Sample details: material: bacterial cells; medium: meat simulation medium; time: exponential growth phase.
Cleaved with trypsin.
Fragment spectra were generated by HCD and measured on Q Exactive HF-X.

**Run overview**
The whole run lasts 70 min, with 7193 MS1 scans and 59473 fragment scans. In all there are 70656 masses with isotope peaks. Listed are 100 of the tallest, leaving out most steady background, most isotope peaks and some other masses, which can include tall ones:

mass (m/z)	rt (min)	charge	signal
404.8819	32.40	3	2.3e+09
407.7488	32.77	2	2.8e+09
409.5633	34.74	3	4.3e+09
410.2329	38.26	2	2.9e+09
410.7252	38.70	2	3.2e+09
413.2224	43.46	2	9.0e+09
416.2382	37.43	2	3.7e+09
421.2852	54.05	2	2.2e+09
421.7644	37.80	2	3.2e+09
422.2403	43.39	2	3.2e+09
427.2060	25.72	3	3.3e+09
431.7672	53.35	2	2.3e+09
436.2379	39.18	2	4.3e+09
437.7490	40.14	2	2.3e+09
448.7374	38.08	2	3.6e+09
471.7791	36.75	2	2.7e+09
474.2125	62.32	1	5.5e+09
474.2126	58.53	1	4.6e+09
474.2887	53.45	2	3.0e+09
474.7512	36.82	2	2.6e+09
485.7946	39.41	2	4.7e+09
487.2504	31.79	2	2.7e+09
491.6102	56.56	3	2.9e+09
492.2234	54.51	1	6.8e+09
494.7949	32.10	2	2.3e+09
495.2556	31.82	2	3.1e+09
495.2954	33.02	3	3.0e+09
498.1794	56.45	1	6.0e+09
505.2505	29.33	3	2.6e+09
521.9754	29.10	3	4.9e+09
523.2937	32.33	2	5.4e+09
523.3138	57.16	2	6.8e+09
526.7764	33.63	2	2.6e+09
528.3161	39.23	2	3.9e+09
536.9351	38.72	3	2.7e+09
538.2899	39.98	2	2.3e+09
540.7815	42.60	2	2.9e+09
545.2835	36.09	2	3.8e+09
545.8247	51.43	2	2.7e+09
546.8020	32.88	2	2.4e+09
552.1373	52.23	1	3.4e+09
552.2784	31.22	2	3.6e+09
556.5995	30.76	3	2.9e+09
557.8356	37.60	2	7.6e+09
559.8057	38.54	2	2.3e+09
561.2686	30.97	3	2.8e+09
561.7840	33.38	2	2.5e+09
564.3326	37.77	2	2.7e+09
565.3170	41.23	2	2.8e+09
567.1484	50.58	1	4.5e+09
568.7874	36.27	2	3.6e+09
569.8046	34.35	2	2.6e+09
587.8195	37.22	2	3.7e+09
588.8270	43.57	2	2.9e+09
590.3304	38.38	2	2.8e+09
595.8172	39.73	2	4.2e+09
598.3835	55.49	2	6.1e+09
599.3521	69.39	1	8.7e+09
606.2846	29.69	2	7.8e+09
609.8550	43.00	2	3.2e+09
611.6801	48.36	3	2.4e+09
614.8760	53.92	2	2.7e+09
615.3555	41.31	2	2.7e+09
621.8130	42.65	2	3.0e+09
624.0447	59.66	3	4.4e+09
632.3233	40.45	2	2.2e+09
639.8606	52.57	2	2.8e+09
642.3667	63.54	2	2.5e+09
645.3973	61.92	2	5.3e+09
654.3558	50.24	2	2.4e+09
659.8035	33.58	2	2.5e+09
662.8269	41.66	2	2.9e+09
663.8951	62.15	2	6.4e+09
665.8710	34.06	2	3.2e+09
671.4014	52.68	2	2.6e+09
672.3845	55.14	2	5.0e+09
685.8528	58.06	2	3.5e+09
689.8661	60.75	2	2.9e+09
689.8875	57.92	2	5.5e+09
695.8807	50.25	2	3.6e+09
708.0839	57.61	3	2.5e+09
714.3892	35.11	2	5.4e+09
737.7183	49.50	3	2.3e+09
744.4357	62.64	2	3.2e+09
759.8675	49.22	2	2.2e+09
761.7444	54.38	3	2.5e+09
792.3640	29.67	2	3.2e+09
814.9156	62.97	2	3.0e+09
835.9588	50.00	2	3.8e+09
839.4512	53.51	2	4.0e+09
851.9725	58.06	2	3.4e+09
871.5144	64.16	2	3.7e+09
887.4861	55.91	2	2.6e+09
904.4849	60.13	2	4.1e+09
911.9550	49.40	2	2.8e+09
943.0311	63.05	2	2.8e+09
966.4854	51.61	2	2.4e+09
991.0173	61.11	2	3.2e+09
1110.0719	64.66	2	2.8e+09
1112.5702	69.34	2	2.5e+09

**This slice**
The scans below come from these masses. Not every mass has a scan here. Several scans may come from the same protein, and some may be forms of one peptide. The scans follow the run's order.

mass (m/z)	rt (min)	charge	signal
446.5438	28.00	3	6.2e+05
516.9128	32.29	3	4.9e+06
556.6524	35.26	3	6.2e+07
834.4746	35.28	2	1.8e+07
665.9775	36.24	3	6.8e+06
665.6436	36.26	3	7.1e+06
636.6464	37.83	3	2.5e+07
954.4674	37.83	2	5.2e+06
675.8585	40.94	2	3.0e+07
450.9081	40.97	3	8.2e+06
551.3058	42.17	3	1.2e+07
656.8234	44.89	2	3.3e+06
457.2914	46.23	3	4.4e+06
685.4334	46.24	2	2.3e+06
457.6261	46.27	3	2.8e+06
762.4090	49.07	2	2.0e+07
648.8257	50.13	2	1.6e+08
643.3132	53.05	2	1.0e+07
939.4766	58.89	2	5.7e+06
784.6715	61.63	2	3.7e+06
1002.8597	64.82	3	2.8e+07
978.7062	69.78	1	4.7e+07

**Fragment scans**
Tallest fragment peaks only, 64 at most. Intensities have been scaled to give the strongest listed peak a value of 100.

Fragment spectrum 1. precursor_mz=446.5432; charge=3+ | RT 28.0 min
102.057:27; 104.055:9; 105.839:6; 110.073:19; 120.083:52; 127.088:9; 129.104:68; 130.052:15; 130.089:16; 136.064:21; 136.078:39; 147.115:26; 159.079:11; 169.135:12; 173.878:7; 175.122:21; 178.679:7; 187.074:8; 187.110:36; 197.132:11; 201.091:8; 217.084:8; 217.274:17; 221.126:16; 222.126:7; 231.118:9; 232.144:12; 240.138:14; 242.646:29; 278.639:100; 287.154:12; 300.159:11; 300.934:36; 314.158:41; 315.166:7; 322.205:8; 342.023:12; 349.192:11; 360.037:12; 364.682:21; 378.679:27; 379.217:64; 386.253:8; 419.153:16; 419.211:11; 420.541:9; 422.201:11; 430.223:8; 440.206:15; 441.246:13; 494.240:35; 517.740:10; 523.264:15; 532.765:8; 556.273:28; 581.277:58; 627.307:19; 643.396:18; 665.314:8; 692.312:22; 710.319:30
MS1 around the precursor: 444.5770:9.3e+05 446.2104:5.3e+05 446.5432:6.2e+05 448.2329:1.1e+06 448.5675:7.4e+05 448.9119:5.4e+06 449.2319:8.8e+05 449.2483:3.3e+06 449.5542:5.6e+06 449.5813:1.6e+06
Peak identities:
* 102.057 = immonium E
* 110.073 = immonium H
* 120.083 = immonium F
* 159.079 = internal-DA-CO
* 175.122 = y1
* 187.074 = internal-DA
* 201.091 = internal-AE
* 217.084 = internal-ES
* 221.126 = b3^2
* 232.144 = y2
* 278.639 = b4^2
* 287.154 = b2-NH3
* 314.158 = b5^2
* 378.679 = b6^2
* 379.217 = y3
* 422.201 = b7^2
* 440.206 = precursor-H2O^3
* 441.246 = b3
* 494.240 = y4
* 556.273 = b4
* 581.277 = y5
* 627.307 = b5
* 692.312 = y6-H2O
* 710.319 = y6
Candidate: FRHDAESDFGR picked at isotope +1 (0.90)
Protein: Regulatory protein MsrR (CKN69_10095, A0A5F0MC31)

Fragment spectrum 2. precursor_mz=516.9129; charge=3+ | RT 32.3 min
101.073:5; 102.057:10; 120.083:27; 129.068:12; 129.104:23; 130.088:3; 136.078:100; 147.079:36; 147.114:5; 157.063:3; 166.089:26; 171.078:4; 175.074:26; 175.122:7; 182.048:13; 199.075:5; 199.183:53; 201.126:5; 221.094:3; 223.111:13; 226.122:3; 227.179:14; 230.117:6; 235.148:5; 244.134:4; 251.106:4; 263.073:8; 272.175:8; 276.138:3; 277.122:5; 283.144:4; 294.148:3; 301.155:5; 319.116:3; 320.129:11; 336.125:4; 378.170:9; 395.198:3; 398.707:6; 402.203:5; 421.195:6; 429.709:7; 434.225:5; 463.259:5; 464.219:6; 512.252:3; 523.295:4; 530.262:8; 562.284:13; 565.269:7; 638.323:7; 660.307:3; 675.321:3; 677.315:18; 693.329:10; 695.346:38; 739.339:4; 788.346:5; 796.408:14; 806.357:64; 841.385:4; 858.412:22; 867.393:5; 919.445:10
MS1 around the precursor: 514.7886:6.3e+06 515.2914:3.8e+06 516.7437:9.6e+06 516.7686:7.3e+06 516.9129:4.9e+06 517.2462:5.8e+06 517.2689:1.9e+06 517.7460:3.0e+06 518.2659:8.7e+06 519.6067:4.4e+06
Peak identities:
* 129.104 = y1-H2O
* 130.088 = y1-NH3
* 136.078 = immonium Y
* 147.114 = y1
* 199.075 = b2-CH4SO
* 244.134 = y2-H2O
* 263.073 = b2
* 378.170 = internal-YVD
* 398.707 = y7^2
* 796.408 = y7
Candidate: DM[Oxidation]YVDIPGHDKDK (0.90)
Protein: Regulatory protein MsrR (CKN69_10095, A0A5F0MC31)
Likely also present: SSYGDKTQF, charge 2, m/z 516.74; its peaks: y1 166.089, b2 175.074, y2 294.148, y3 395.198, y4 523.295, y5 638.323, y6 695.346, b7 739.339, y7 858.412, b8 867.393

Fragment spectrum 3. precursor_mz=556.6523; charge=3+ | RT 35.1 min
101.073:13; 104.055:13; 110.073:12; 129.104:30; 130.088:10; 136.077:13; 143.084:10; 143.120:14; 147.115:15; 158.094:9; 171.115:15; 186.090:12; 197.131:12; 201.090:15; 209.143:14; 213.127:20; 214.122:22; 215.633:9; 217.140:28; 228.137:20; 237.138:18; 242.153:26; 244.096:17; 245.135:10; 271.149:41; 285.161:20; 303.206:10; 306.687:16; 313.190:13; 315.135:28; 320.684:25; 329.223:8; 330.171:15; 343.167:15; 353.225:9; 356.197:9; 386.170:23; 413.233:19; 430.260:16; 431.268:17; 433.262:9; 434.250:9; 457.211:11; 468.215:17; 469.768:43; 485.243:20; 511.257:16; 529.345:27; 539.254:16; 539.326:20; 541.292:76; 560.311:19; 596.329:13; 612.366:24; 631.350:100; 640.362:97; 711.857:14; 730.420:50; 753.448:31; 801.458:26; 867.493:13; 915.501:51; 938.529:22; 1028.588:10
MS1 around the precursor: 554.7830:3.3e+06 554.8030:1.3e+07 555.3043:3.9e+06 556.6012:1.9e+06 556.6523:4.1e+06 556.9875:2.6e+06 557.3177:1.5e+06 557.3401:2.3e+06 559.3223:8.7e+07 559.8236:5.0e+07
Peak identities:
* 101.073 = immonium Q
* 129.104 = y1-H2O
* 130.088 = y1-NH3
* 143.120 = internal-AV-CO
* 147.115 = y1
* 158.094 = internal-NA-CO
* 171.115 = internal-AV
* 186.090 = internal-NA
* 201.090 = internal-AE
* 228.137 = internal-QV
* 242.153 = internal-AVA
* 271.149 = b4^2
* 285.161 = internal-NAV
* 303.206 = y3
* 315.135 = internal-EQG
* 320.684 = b5^2
* 356.197 = internal-QQV
* 386.170 = internal-AEQG
* 413.233 = b3
* 431.268 = y4
* 434.250 = b7^2
* 469.768 = b8^2
* 541.292 = b4
* 560.311 = y5
* 612.366 = a5
* 631.350 = y6
* 640.362 = b5
* 730.420 = y7
* 753.448 = b6
* 801.458 = y8
* 867.493 = b7
* 915.501 = y9
* 938.529 = b8
* 1028.588 = y10
Candidate: RQQQVLNAVAEQGVK (0.99)
Protein: Regulatory protein MsrR (CKN69_10095, A0A5F0MC31)

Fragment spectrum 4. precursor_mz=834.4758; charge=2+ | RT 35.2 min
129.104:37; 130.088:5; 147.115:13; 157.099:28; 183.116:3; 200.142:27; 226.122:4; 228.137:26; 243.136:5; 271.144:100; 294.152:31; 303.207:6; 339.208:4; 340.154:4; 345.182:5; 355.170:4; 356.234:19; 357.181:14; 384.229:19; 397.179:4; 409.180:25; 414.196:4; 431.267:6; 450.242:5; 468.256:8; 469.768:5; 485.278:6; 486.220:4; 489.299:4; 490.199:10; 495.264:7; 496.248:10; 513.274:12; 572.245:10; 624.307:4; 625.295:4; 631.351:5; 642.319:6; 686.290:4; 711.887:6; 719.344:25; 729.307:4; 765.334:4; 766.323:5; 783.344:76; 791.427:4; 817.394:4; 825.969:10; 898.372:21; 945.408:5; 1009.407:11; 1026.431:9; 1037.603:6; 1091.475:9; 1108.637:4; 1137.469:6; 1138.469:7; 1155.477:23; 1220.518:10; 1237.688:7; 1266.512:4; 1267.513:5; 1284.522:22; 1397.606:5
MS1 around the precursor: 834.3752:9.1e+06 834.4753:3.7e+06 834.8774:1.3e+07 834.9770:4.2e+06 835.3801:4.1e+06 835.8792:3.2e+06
Same neutral mass as scan 3, in a different charge state and at about the same time. Recurring here: scan 3's b8^2, y1, y3, y4 and y6.
Peak identities:
* 129.104 = y1-H2O
* 130.088 = y1-NH3
* 147.115 = y1
* 303.207 = y3
* 431.267 = y4
* 469.768 = b8^2
* 631.351 = y6
* 711.887 = b13^2
* 825.969 = precursor-NH3^2
* 1037.603 = b9
* 1108.637 = b10
* 1237.688 = b11
Candidate: RQQQVLNAVAEQGVK (0.90)
Protein: Regulatory protein MsrR (CKN69_10095, A0A5F0MC31)

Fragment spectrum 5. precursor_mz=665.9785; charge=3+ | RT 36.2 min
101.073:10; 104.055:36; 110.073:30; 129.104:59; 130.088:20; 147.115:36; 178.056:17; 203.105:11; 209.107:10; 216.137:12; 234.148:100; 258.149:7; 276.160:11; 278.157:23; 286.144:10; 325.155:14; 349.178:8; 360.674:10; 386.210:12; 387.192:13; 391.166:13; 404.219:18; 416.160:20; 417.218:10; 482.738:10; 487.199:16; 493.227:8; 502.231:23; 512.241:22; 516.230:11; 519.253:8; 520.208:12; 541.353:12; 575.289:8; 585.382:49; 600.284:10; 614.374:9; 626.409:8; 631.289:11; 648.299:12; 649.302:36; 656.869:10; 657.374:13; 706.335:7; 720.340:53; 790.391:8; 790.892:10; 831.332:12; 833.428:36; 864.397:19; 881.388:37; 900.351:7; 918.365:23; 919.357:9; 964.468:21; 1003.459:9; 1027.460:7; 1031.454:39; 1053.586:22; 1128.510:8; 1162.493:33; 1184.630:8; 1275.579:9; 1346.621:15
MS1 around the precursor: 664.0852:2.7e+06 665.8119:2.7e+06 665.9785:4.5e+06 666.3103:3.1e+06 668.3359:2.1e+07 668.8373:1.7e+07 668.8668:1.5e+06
Peak identities:
* 101.073 = immonium Q
* 104.055 = immonium M
* 110.073 = immonium H
* 129.104 = y1-H2O
* 130.088 = y1-NH3
* 147.115 = y1
* 209.107 = internal-AH
* 216.137 = y2-H2O
* 234.148 = y2
* 325.155 = y5^2
* 349.178 = y3
* 360.674 = y6^2
* 416.160 = internal-HYD
* 417.218 = y7^2
* 482.738 = y8^2
* 487.199 = internal-AHYD
* 512.241 = y4
* 516.230 = b10^2
* 631.289 = y5-H2O
* 649.302 = y5
* 720.340 = y6
* 790.391 = y14^2
* 790.892 = y14^2+i
* 831.332 = b8
* 833.428 = y7
* 881.388 = b16^2
* 900.351 = b9-H2O
* 918.365 = b9
* 964.468 = y8
* 1003.459 = a10
* 1031.454 = b10
* 1162.493 = b11
* 1275.579 = b12
* 1346.621 = b13
Candidate: GDDQGRSDSLMIAHYDSK picked at isotope +1 (0.99)
Protein: Regulatory protein MsrR (CKN69_10095, A0A5F0MC31)

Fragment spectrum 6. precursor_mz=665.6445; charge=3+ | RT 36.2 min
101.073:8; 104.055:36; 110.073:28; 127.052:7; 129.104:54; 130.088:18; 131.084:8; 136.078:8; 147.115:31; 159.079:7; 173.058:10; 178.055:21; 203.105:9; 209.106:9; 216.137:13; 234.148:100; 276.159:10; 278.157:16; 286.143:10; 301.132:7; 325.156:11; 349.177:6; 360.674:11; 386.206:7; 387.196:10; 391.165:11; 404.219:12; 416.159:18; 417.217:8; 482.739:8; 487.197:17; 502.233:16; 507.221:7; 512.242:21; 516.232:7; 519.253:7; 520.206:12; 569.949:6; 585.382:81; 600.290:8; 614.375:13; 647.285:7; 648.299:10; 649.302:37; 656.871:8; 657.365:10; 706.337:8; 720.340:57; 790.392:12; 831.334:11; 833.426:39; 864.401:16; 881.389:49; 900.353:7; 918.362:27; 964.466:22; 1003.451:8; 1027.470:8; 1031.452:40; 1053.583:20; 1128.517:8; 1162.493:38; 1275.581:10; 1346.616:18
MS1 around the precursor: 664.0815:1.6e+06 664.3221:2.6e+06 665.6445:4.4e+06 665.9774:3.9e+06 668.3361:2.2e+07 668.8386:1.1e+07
Peak identities:
* 101.073 = immonium Q
* 104.055 = immonium M
* 110.073 = immonium H
* 129.104 = y1-H2O
* 130.088 = y1-NH3
* 136.078 = immonium Y
* 147.115 = y1
* 173.058 = b2
* 209.106 = internal-AH
* 216.137 = y2-H2O
* 234.148 = y2
* 301.132 = internal-HY
* 325.156 = y5^2
* 349.177 = y3
* 360.674 = y6^2
* 416.159 = internal-HYD
* 417.217 = y7^2
* 482.739 = y8^2
* 487.197 = internal-AHYD
* 507.221 = b10-H2O^2
* 512.242 = y4
* 516.232 = b10^2
* 569.949 = y15^3
* 649.302 = y5
* 720.340 = y6
* 790.392 = y14^2
* 831.334 = b8
* 833.426 = y7
* 881.389 = b16^2
* 900.353 = b9-H2O
* 918.362 = b9
* 964.466 = y8
* 1003.451 = a10
* 1031.452 = b10
* 1162.493 = b11
* 1275.581 = b12
* 1346.616 = b13
Candidate: GDDQGRSDSLMIAHYDSK (0.99)
Protein: Regulatory protein MsrR (CKN69_10095, A0A5F0MC31)

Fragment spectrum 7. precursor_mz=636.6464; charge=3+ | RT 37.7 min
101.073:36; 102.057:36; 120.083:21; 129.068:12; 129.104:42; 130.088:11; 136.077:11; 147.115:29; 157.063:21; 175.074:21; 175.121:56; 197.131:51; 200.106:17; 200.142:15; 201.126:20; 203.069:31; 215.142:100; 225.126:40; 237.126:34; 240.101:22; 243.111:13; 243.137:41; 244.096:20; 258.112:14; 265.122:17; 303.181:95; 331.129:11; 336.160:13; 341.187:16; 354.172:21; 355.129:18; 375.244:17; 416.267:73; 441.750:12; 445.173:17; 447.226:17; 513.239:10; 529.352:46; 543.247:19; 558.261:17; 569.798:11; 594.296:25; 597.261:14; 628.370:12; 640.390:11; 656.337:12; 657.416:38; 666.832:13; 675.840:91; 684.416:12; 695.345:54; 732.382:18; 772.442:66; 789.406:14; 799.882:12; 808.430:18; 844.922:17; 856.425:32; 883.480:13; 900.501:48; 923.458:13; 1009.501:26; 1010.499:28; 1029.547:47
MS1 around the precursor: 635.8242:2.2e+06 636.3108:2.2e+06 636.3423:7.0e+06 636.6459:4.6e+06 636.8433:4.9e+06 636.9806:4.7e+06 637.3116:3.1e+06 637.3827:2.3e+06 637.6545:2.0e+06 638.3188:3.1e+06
Peak identities:
* 101.073 = immonium Q
* 102.057 = immonium E
* 120.083 = immonium F
* 129.104 = y1-H2O
* 130.088 = y1-NH3
* 147.115 = y1
* 175.074 = a2
* 203.069 = b2
* 331.129 = b3
* 341.187 = internal-PDK
* 445.173 = b4
* 447.226 = y4
* 543.247 = internal-PDKSD
* 558.261 = b5
* 569.798 = y10^2
* 594.296 = y5
* 656.337 = internal-PDKSDI
* 666.832 = y12-H2O^2
* 675.840 = y12^2
* 695.345 = y6
* 732.382 = y13^2
* 789.406 = y14^2
* 808.430 = y7
* 844.922 = y15-NH3^2
* 923.458 = y8
* 1010.499 = y9
Candidate: SDQNLPDKSDITFNGEK (0.99)
Protein: Regulatory protein MsrR (CKN69_10095, A0A5F0MC31)
Likely also present: ELEQDQLIQR, charge 2, m/z 636.34; its peaks: y1 175.121, b2 243.137, y2 303.181, y3 416.267, y4 529.352, y5 657.416, y6 772.442, y7 900.501, y8 1029.547

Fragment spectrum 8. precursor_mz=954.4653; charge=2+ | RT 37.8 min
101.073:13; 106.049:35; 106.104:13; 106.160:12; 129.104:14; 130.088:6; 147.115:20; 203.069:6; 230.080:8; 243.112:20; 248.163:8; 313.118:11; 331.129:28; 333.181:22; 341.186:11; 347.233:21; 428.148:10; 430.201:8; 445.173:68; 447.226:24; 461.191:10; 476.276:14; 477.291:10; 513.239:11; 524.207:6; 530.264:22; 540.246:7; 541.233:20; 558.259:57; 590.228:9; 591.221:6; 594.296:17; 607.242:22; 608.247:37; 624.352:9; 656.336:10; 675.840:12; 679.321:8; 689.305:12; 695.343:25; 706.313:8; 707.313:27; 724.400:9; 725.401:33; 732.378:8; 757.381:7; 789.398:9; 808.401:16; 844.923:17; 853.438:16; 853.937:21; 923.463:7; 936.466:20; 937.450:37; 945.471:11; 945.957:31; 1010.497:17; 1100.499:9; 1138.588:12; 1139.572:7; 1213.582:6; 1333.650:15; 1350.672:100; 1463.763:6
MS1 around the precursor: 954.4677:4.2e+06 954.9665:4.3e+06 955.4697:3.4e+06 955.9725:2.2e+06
The same neutral mass as scan 7, at another charge and at about the same time. Shared peaks include that scan's y4, y5, y6, y8, y9, y12^2, y13^2 and y14^2.
Peak identities:
* 101.073 = immonium Q
* 129.104 = y1-H2O
* 130.088 = y1-NH3
* 147.115 = y1
* 203.069 = b2
* 243.112 = internal-QN
* 313.118 = b3-H2O
* 331.129 = b3
* 333.181 = y3
* 341.186 = internal-PDK
* 428.148 = b4-NH3
* 430.201 = y4-NH3
* 445.173 = b4
* 447.226 = y4
* 530.264 = a5
* 540.246 = b5-H2O
* 541.233 = b5-NH3
* 558.259 = b5
* 594.296 = y5
* 656.336 = internal-PDKSDI
* 675.840 = y12^2
* 695.343 = y6
* 732.378 = y13^2
* 789.398 = y14^2
* 844.923 = y15-NH3^2
* 853.438 = y15^2
* 853.937 = y15^2+i
* 923.463 = y8
* 945.957 = precursor-NH3^2
* 1010.497 = y9
* 1100.499 = b10
* 1138.588 = y10
* 1213.582 = b11
* 1333.650 = y12-NH3
* 1350.672 = y12
* 1463.763 = y13
Candidate: SDQNLPDKSDITFNGEK (0.99)
Protein: Regulatory protein MsrR (CKN69_10095, A0A5F0MC31)

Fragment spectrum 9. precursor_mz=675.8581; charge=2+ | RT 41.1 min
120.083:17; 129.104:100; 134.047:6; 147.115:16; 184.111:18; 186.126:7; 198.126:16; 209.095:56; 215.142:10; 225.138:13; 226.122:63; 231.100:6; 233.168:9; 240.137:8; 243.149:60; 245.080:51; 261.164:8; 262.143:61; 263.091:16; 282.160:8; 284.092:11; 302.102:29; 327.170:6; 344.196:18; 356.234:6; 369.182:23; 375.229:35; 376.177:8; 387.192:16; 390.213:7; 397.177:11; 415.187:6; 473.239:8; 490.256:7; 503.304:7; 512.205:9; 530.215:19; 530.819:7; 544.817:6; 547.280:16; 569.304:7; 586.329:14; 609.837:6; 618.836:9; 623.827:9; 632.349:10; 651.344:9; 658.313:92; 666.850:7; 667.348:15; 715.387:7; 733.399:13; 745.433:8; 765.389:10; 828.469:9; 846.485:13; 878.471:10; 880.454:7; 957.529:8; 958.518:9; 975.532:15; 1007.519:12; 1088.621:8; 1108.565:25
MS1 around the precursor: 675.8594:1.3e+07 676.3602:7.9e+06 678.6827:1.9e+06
Peak identities:
* 120.083 = immonium F
* 134.047 = y1
* 225.138 = b2-H2O
* 226.122 = b2-NH3
* 243.149 = b2
* 245.080 = y2-H2O
* 263.091 = y2
* 327.170 = b3-NH3
* 344.196 = b3
* 356.234 = internal-LNK
* 376.177 = y3
* 473.239 = b4
* 503.304 = internal-LNKF
* 544.817 = b9^2
* 569.304 = b5-NH3
* 586.329 = b5
* 609.837 = y10-H2O^2
* 618.836 = y10^2
* 651.344 = y5
* 666.850 = precursor-H2O^2
* 667.348 = precursor-NH3^2
* 765.389 = y6
* 828.469 = b7
* 878.471 = y7
* 957.529 = b8-H2O
* 958.518 = b8-NH3
* 975.532 = b8
* 1007.519 = y8
* 1088.621 = b9
* 1108.565 = y9
Candidate: NKTELNKFLED (0.99)
Protein: Regulatory protein MsrR (CKN69_10095, A0A5F0MC31)

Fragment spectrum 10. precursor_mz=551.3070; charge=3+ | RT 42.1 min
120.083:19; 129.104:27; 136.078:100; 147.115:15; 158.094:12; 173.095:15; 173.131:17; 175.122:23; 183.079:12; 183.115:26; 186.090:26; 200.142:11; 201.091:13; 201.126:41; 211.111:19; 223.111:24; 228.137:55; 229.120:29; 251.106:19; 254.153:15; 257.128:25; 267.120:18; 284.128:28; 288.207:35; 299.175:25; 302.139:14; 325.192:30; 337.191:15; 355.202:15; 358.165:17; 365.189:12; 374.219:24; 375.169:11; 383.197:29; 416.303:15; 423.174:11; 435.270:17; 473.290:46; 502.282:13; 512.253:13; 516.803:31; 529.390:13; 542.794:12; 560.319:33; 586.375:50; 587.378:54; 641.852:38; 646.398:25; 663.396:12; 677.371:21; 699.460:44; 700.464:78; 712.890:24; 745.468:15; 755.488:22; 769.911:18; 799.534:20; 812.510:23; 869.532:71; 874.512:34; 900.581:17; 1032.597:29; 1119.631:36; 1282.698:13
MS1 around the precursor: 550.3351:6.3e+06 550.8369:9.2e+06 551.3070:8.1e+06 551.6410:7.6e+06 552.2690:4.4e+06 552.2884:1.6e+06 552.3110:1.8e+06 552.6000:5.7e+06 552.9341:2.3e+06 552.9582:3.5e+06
Peak identities:
* 129.104 = y1-H2O
* 136.078 = immonium Y
* 147.115 = y1
* 200.142 = a2
* 211.111 = b2-NH3
* 228.137 = b2
* 257.128 = internal-NAA
* 284.128 = internal-GPE
* 299.175 = b3
* 375.169 = internal-YGGP
* 416.303 = y3
* 435.270 = y8^2
* 516.803 = y9^2
* 529.390 = y4
* 560.319 = y10^2
* 641.852 = y11^2
* 677.371 = y12^2
* 712.890 = y13^2
* 755.488 = y6
* 769.911 = y14^2
* 812.510 = y7
* 869.532 = y8
* 1032.597 = y9
* 1119.631 = y10
* 1282.698 = y11
Candidate: INAAYSYGGPELLRK (0.99)
Protein: Regulatory protein MsrR (CKN69_10095, A0A5F0MC31)

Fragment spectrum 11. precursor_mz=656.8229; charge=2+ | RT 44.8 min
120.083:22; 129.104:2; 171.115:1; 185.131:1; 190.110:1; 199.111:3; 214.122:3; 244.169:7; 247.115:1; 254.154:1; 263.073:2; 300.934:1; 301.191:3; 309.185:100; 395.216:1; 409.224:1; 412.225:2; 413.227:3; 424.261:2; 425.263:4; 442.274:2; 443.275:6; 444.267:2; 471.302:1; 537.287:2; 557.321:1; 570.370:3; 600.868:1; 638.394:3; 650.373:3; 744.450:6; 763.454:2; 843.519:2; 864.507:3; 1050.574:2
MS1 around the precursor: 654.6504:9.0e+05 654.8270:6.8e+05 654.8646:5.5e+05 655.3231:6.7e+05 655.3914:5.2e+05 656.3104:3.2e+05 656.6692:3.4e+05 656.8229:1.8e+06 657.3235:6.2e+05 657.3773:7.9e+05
Peak identities:
* 263.073 = b2
* 409.224 = y3
* 537.287 = y4
* 650.373 = y5
* 763.454 = y6
* 864.507 = y7
* 1050.574 = y9
Candidate: M[Oxidation]DGETLLQYAR (0.90)
Protein: Regulatory protein MsrR (CKN69_10095, A0A5F0MC31)

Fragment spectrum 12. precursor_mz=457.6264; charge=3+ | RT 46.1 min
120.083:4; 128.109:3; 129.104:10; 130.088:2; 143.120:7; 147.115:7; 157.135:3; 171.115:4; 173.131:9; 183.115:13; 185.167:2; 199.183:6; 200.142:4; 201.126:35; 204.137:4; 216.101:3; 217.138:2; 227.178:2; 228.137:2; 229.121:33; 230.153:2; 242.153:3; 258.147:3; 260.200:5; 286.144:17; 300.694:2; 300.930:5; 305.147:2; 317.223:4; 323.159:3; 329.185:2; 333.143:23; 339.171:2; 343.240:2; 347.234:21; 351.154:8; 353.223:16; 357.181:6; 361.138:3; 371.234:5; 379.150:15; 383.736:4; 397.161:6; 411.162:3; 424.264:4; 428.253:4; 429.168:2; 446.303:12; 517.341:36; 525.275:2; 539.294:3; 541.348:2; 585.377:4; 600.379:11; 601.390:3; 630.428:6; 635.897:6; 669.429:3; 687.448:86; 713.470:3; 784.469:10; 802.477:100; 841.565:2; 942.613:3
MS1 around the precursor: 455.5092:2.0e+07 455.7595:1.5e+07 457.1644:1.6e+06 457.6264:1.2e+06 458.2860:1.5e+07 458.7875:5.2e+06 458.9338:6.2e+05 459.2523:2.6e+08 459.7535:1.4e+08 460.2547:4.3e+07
Peak identities:
* 129.104 = y1-H2O
* 130.088 = y1-NH3
* 147.115 = y1
* 173.131 = a2
* 183.115 = b2-H2O
* 201.126 = b2
* 204.137 = y2
* 300.694 = y6^2
* 317.223 = y3
* 428.253 = b4
* 585.377 = y11^2
* 600.379 = y6
* 635.897 = y12^2
* 713.470 = y7
* 841.565 = y8
* 942.613 = y9
Candidate: VTNLTKLPSVLGK picked at isotope +1 (0.50); alternatively VTNITKLPSVLGK picked at isotope +1 (0.50)
The I/L forms fit the peaks equally well.
Protein: Regulatory protein MsrR (CKN69_10095, A0A5F0MC31)

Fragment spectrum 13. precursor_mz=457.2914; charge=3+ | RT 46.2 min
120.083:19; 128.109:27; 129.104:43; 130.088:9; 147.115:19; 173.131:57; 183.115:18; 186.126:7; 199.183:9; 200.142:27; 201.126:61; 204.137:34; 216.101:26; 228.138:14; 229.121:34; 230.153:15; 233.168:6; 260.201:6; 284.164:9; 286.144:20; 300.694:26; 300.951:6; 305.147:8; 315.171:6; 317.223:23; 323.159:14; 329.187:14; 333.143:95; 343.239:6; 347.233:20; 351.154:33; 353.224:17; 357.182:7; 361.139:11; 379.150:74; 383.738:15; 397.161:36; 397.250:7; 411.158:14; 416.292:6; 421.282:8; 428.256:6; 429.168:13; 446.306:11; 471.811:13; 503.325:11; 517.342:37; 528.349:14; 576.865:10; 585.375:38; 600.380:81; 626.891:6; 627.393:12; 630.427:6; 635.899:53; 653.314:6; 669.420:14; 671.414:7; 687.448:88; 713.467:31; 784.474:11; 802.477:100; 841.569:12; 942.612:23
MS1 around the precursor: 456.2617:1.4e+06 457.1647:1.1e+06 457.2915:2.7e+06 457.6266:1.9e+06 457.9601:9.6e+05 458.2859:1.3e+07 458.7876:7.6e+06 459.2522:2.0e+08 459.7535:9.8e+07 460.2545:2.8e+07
Peak identities:
* 129.104 = y1-H2O
* 130.088 = y1-NH3
* 147.115 = y1
* 173.131 = a2
* 183.115 = b2-H2O
* 186.126 = y2-H2O
* 201.126 = b2
* 204.137 = y2
* 284.164 = internal-PSV
* 300.694 = y6^2
* 315.171 = b3
* 317.223 = y3
* 329.187 = internal-TNL
* 343.239 = internal-LTK
* 397.250 = internal-LPSV
* 416.292 = y4
* 421.282 = y8^2
* 428.256 = b4
* 471.811 = y9^2
* 503.325 = y5
* 528.349 = y10^2
* 576.865 = y11-NH3^2
* 585.375 = y11^2
* 600.380 = y6
* 626.891 = y12-H2O^2
* 635.899 = y12^2
* 713.467 = y7
* 841.569 = y8
* 942.612 = y9
Candidate: VTNLTKLPSVLGK (0.50); alternatively VTNITKLPSVLGK (0.50)
The I/L forms fit the peaks equally well.
Protein: Regulatory protein MsrR (CKN69_10095, A0A5F0MC31)

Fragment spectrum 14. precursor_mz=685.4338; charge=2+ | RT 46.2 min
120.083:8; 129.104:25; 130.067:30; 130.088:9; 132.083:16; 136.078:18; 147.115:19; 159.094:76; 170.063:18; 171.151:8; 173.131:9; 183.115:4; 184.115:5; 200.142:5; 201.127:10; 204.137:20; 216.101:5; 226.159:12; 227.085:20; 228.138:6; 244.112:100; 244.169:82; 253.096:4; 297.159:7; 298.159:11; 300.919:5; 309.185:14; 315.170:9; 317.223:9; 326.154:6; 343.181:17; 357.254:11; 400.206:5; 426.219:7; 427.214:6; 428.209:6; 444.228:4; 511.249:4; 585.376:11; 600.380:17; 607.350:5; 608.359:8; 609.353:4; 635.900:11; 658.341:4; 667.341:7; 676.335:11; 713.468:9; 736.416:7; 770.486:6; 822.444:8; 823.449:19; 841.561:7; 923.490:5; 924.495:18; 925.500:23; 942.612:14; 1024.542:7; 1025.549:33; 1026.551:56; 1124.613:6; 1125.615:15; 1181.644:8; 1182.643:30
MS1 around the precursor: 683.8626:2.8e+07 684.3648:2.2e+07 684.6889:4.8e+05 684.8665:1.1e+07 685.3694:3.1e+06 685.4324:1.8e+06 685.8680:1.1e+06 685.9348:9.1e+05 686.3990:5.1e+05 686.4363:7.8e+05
Peak identities:
* 129.104 = y1-H2O
* 130.088 = y1-NH3
* 147.115 = y1
* 173.131 = a2
* 183.115 = b2-H2O
* 201.127 = b2
* 204.137 = y2
* 297.159 = b3-H2O
* 315.170 = b3
* 317.223 = y3
* 585.376 = y11^2
* 600.380 = y6
* 635.900 = y12^2
* 713.468 = y7
* 770.486 = b7
* 841.561 = y8
* 942.612 = y9
Candidate: VTNLTKLPSVLGK (0.50); alternatively VTNITKLPSVLGK (0.50)
The I/L forms fit the peaks equally well.
Protein: Regulatory protein MsrR (CKN69_10095, A0A5F0MC31)
Likely also present: WGVTTSQSYLPK, charge 2, m/z 683.86; its peaks: b2 244.112, y2 244.169, b3 343.181, y3 357.254, b4 444.228, y5 607.350, y7 822.444, y9 1024.542

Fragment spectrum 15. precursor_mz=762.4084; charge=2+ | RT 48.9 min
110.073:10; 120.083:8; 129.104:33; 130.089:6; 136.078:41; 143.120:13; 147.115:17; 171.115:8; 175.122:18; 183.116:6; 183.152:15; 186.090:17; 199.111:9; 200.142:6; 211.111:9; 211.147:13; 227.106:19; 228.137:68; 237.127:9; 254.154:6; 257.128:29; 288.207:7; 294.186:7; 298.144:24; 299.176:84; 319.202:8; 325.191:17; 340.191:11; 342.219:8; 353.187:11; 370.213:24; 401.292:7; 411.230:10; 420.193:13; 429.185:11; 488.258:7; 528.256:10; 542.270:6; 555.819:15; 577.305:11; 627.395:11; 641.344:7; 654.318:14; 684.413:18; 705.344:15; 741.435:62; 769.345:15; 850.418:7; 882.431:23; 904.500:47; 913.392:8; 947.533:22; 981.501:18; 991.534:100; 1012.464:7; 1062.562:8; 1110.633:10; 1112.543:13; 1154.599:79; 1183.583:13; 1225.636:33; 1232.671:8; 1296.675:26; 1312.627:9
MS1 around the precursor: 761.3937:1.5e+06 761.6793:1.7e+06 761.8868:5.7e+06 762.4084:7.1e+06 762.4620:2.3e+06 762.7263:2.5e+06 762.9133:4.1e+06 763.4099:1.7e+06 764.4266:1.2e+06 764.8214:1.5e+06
Compared with scan 10, the neutral mass is about 128.10 Da lighter. The peaks in common include scan 10's b2 and b3. Shifted by that mass: scan 10's y3 to 288.207 (y2 here), y4 to 401.292 (y3 here), y6 to 627.395 (y5 here), y7 to 684.413 (y6 here), y8 to 741.435 (y7 here).
Peak identities:
* 136.078 = immonium Y
* 175.122 = y1
* 186.090 = internal-NA
* 199.111 = internal-PE-CO
* 200.142 = a2
* 211.111 = b2-NH3
* 227.106 = internal-PE
* 228.137 = b2
* 257.128 = internal-NAA
* 288.207 = y2
* 299.176 = b3
* 340.191 = internal-PEL
* 342.219 = a4
* 353.187 = b4-NH3
* 370.213 = b4
* 401.292 = y3
* 420.193 = internal-NAAY
* 627.395 = y5
* 684.413 = y6
* 741.435 = y7
* 904.500 = y8
* 991.534 = y9
* 1154.599 = y10
* 1225.636 = y11
* 1296.675 = y12
Candidate: INAAYSYGGPELLR (0.99)
Protein: Regulatory protein MsrR (CKN69_10095, A0A5F0MC31)

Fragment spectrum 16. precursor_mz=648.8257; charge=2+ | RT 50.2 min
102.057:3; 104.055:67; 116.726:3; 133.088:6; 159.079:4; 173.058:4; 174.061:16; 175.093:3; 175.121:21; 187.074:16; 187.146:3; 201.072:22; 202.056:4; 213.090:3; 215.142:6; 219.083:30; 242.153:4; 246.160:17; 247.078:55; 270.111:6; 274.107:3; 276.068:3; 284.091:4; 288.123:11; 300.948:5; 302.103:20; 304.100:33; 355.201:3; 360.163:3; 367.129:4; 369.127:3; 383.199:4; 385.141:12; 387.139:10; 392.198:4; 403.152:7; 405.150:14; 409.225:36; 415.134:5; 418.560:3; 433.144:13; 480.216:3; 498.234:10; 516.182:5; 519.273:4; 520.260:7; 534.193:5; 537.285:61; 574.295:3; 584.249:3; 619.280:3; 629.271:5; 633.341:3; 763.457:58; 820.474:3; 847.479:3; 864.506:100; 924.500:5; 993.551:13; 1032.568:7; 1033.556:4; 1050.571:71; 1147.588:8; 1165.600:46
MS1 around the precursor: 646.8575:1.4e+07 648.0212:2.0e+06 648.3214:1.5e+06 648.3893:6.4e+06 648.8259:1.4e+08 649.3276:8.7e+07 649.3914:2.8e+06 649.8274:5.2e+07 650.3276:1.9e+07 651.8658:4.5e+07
Compared with scan 11, this peptide measures about 15.99 Da lighter. Recurring here: scan 11's y3, y4, y6, y7 and y9. Shifted by that mass: that scan's b2 to 247.078.
Peak identities:
* 102.057 = immonium E
* 104.055 = immonium M
* 159.079 = internal-GE-CO
* 173.058 = internal-DG
* 175.121 = y1
* 187.074 = internal-GE
* 187.146 = internal-TL-CO
* 215.142 = internal-TL
* 219.083 = a2
* 242.153 = internal-LQ
* 246.160 = y2
* 247.078 = b2
* 270.111 = internal-GET-H2O
* 284.091 = internal-DGE-H2O
* 288.123 = internal-GET
* 302.103 = internal-DGE
* 304.100 = b3
* 392.198 = y3-NH3
* 403.152 = internal-DGET
* 405.150 = a4
* 409.225 = y3
* 415.134 = b4-H2O
* 433.144 = b4
* 516.182 = b5-H2O
* 519.273 = y4-H2O
* 520.260 = y4-NH3
* 534.193 = b5
* 537.285 = y4
* 574.295 = y10-H2O^2
* 629.271 = b6-H2O
* 633.341 = y5-NH3
* 763.457 = y6
* 847.479 = y7-NH3
* 864.506 = y7
* 993.551 = y8
* 1032.568 = y9-H2O
* 1050.571 = y9
* 1147.588 = y10-H2O
* 1165.600 = y10
Candidate: MDGETLLQYAR (0.99)
Protein: Regulatory protein MsrR (CKN69_10095, A0A5F0MC31)

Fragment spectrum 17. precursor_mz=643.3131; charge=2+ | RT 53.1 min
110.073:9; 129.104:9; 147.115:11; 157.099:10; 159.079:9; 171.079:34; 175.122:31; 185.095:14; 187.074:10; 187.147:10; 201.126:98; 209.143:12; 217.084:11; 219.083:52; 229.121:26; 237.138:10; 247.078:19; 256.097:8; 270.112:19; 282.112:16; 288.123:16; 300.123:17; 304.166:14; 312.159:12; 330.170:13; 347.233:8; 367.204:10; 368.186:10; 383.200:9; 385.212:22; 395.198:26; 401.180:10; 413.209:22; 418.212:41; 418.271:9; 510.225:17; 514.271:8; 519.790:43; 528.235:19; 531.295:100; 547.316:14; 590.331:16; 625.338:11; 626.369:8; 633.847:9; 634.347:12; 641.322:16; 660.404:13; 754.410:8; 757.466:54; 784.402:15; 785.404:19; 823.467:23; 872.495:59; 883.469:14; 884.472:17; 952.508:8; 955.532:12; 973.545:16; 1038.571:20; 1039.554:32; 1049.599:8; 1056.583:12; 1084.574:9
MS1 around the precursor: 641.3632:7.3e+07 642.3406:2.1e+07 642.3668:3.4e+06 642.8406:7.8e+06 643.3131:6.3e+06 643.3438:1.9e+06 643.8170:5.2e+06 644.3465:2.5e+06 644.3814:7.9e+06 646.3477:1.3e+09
Peak identities:
* 129.104 = y1-H2O
* 147.115 = y1
* 219.083 = a2
* 247.078 = b2
* 347.233 = y3
* 418.271 = y4
* 547.316 = y5
* 660.404 = y6
* 823.467 = y7
* 952.508 = y8
Candidate: DMSEYIEASIK (0.90)
Protein: Regulatory protein MsrR (CKN69_10095, A0A5F0MC31)

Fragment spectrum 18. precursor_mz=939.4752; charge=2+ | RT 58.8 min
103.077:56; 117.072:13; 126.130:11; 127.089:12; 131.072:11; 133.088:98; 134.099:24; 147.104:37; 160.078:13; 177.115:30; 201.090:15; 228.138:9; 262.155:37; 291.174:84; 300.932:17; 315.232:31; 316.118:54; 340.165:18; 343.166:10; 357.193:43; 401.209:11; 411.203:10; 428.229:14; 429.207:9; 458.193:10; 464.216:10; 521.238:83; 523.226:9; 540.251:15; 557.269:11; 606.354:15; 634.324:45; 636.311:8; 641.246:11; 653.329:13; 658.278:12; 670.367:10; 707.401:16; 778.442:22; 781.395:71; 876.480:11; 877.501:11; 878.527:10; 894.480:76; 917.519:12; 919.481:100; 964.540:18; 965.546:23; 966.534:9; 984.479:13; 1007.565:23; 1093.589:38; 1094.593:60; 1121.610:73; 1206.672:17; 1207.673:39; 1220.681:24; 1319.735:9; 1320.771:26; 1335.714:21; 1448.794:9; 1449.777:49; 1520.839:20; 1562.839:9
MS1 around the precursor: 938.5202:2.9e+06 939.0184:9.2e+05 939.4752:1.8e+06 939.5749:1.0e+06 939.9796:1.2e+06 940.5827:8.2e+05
Peak identities:
* 201.090 = b2
* 262.155 = y2
* 316.118 = b3
* 343.166 = internal-DLN
* 401.209 = a4
* 429.207 = b4
* 458.193 = internal-DLND
* 464.216 = y4
* 521.238 = y5
* 634.324 = y6
* 641.246 = b6-NH3
* 658.278 = b6
* 781.395 = y7
* 894.480 = y8
* 984.479 = b9
* 1007.565 = y9
* 1121.610 = y10
* 1220.681 = y11
* 1335.714 = y12
* 1562.839 = y14
Candidate: AEDLNDVNILFIGSDSR (0.99)
Protein: Regulatory protein MsrR (CKN69_10095, A0A5F0MC31)

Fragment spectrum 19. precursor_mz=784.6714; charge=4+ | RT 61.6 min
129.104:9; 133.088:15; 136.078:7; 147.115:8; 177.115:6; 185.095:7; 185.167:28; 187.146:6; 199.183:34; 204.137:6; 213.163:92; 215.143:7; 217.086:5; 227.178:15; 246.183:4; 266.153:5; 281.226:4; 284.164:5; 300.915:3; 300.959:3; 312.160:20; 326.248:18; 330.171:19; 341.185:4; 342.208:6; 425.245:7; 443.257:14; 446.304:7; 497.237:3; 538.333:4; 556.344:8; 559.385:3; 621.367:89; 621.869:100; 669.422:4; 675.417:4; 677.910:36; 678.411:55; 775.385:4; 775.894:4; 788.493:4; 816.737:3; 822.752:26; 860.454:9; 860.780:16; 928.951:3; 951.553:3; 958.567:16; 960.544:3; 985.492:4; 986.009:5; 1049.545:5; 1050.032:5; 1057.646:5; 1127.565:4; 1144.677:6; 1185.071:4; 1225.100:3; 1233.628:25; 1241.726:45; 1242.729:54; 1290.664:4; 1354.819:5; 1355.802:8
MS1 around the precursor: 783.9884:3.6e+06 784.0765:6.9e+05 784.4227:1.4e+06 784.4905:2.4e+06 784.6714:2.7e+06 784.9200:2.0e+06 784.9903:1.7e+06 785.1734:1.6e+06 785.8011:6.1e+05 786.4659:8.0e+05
Peak identities:
* 129.104 = y1-H2O
* 136.078 = immonium Y
* 147.115 = y1
* 199.183 = a2
* 227.178 = b2
* 342.208 = b3
* 425.245 = b4-H2O
* 443.257 = b4
* 538.333 = b5-H2O
* 556.344 = b5
* 669.422 = b6
* 675.417 = y6
* 788.493 = y7
* 822.752 = y22^3
* 860.454 = y23^3
* 928.951 = y16^2
* 951.553 = y8
* 985.492 = y17^2
* 1049.545 = y18^2
* 1127.565 = y20^2
* 1185.071 = y21^2
* 1225.100 = y22-NH3^2
* 1233.628 = y22^2
Candidate: IIDTLLPDGVQIDAEKDMSEYIEASIKK picked at isotope +1 (0.90)
Protein: Regulatory protein MsrR (CKN69_10095, A0A5F0MC31)

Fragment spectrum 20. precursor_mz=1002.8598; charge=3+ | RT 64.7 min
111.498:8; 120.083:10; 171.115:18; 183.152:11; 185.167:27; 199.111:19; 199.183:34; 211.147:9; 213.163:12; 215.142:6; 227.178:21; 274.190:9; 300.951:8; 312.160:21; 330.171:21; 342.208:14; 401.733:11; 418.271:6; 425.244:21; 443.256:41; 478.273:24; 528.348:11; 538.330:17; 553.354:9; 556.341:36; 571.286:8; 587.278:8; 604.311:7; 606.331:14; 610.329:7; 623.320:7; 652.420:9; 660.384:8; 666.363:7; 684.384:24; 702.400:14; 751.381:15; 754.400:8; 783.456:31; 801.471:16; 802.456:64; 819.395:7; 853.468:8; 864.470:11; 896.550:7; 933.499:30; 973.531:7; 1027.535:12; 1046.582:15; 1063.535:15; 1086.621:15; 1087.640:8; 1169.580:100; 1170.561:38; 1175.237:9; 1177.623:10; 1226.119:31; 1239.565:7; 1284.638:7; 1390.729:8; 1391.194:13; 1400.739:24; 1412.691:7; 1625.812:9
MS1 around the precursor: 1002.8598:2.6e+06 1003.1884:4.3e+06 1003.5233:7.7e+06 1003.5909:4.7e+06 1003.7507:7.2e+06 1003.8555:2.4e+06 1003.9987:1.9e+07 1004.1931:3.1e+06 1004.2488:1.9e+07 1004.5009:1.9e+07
Peak identities:
* 199.183 = a2
* 227.178 = b2
* 312.160 = internal-IDT-H2O
* 330.171 = internal-IDT
* 342.208 = b3
* 418.271 = y4
* 425.244 = b4-H2O
* 443.256 = b4
* 528.348 = a5
* 538.330 = b5-H2O
* 556.341 = b5
* 610.329 = internal-PDGVQI
* 1063.535 = y19^2
* 1169.580 = y21^2
* 1226.119 = y22^2
Candidate: IIDTLLPDGVQIDAEKDMSEYIEASIK (0.90)
Protein: Regulatory protein MsrR (CKN69_10095, A0A5F0MC31)

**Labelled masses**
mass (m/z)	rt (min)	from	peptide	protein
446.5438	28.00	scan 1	FRHDAESDFGR picked at isotope +1	Regulatory protein MsrR (A0A5F0MC31)
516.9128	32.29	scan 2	DM[Oxidation]YVDIPGHDKDK	Regulatory protein MsrR (A0A5F0MC31)
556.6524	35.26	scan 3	RQQQVLNAVAEQGVK	Regulatory protein MsrR (A0A5F0MC31)
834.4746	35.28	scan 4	RQQQVLNAVAEQGVK	Regulatory protein MsrR (A0A5F0MC31)
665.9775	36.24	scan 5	GDDQGRSDSLMIAHYDSK picked at isotope +1	Regulatory protein MsrR (A0A5F0MC31)
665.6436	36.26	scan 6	GDDQGRSDSLMIAHYDSK	Regulatory protein MsrR (A0A5F0MC31)
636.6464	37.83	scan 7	SDQNLPDKSDITFNGEK	Regulatory protein MsrR (A0A5F0MC31)
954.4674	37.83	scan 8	SDQNLPDKSDITFNGEK	Regulatory protein MsrR (A0A5F0MC31)
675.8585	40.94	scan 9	NKTELNKFLED	Regulatory protein MsrR (A0A5F0MC31)
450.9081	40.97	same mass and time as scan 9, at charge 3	NKTELNKFLED	Regulatory protein MsrR (A0A5F0MC31)
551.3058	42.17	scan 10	INAAYSYGGPELLRK	Regulatory protein MsrR (A0A5F0MC31)
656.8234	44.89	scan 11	M[Oxidation]DGETLLQYAR	Regulatory protein MsrR (A0A5F0MC31)
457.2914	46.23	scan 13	VTNLTKLPSVLGK (I or L uncertain)	Regulatory protein MsrR (A0A5F0MC31)
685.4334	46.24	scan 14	VTNLTKLPSVLGK (I or L uncertain)	Regulatory protein MsrR (A0A5F0MC31)
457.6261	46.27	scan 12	VTNLTKLPSVLGK picked at isotope +1 (I or L uncertain)	Regulatory protein MsrR (A0A5F0MC31)
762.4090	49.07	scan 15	INAAYSYGGPELLR	Regulatory protein MsrR (A0A5F0MC31)
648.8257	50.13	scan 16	MDGETLLQYAR	Regulatory protein MsrR (A0A5F0MC31)
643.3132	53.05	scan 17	DMSEYIEASIK	Regulatory protein MsrR (A0A5F0MC31)
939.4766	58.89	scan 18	AEDLNDVNILFIGSDSR	Regulatory protein MsrR (A0A5F0MC31)
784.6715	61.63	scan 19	IIDTLLPDGVQIDAEKDMSEYIEASIKK picked at isotope +1	Regulatory protein MsrR (A0A5F0MC31)
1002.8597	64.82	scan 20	IIDTLLPDGVQIDAEKDMSEYIEASIK	Regulatory protein MsrR (A0A5F0MC31)
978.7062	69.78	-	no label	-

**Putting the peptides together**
- Scans 1, 2, 3, 4, 5, 6, 7, 8, 9, 10, 11, 12, 13, 14, 15, 16, 17, 18, 19 and 20: 14 peptides of Regulatory protein MsrR (CKN69_10095, A0A5F0MC31). These scans cover residues 43-94, 106-133, 157-184, 189-210, 213-240 and 299-309 of its 309 residues.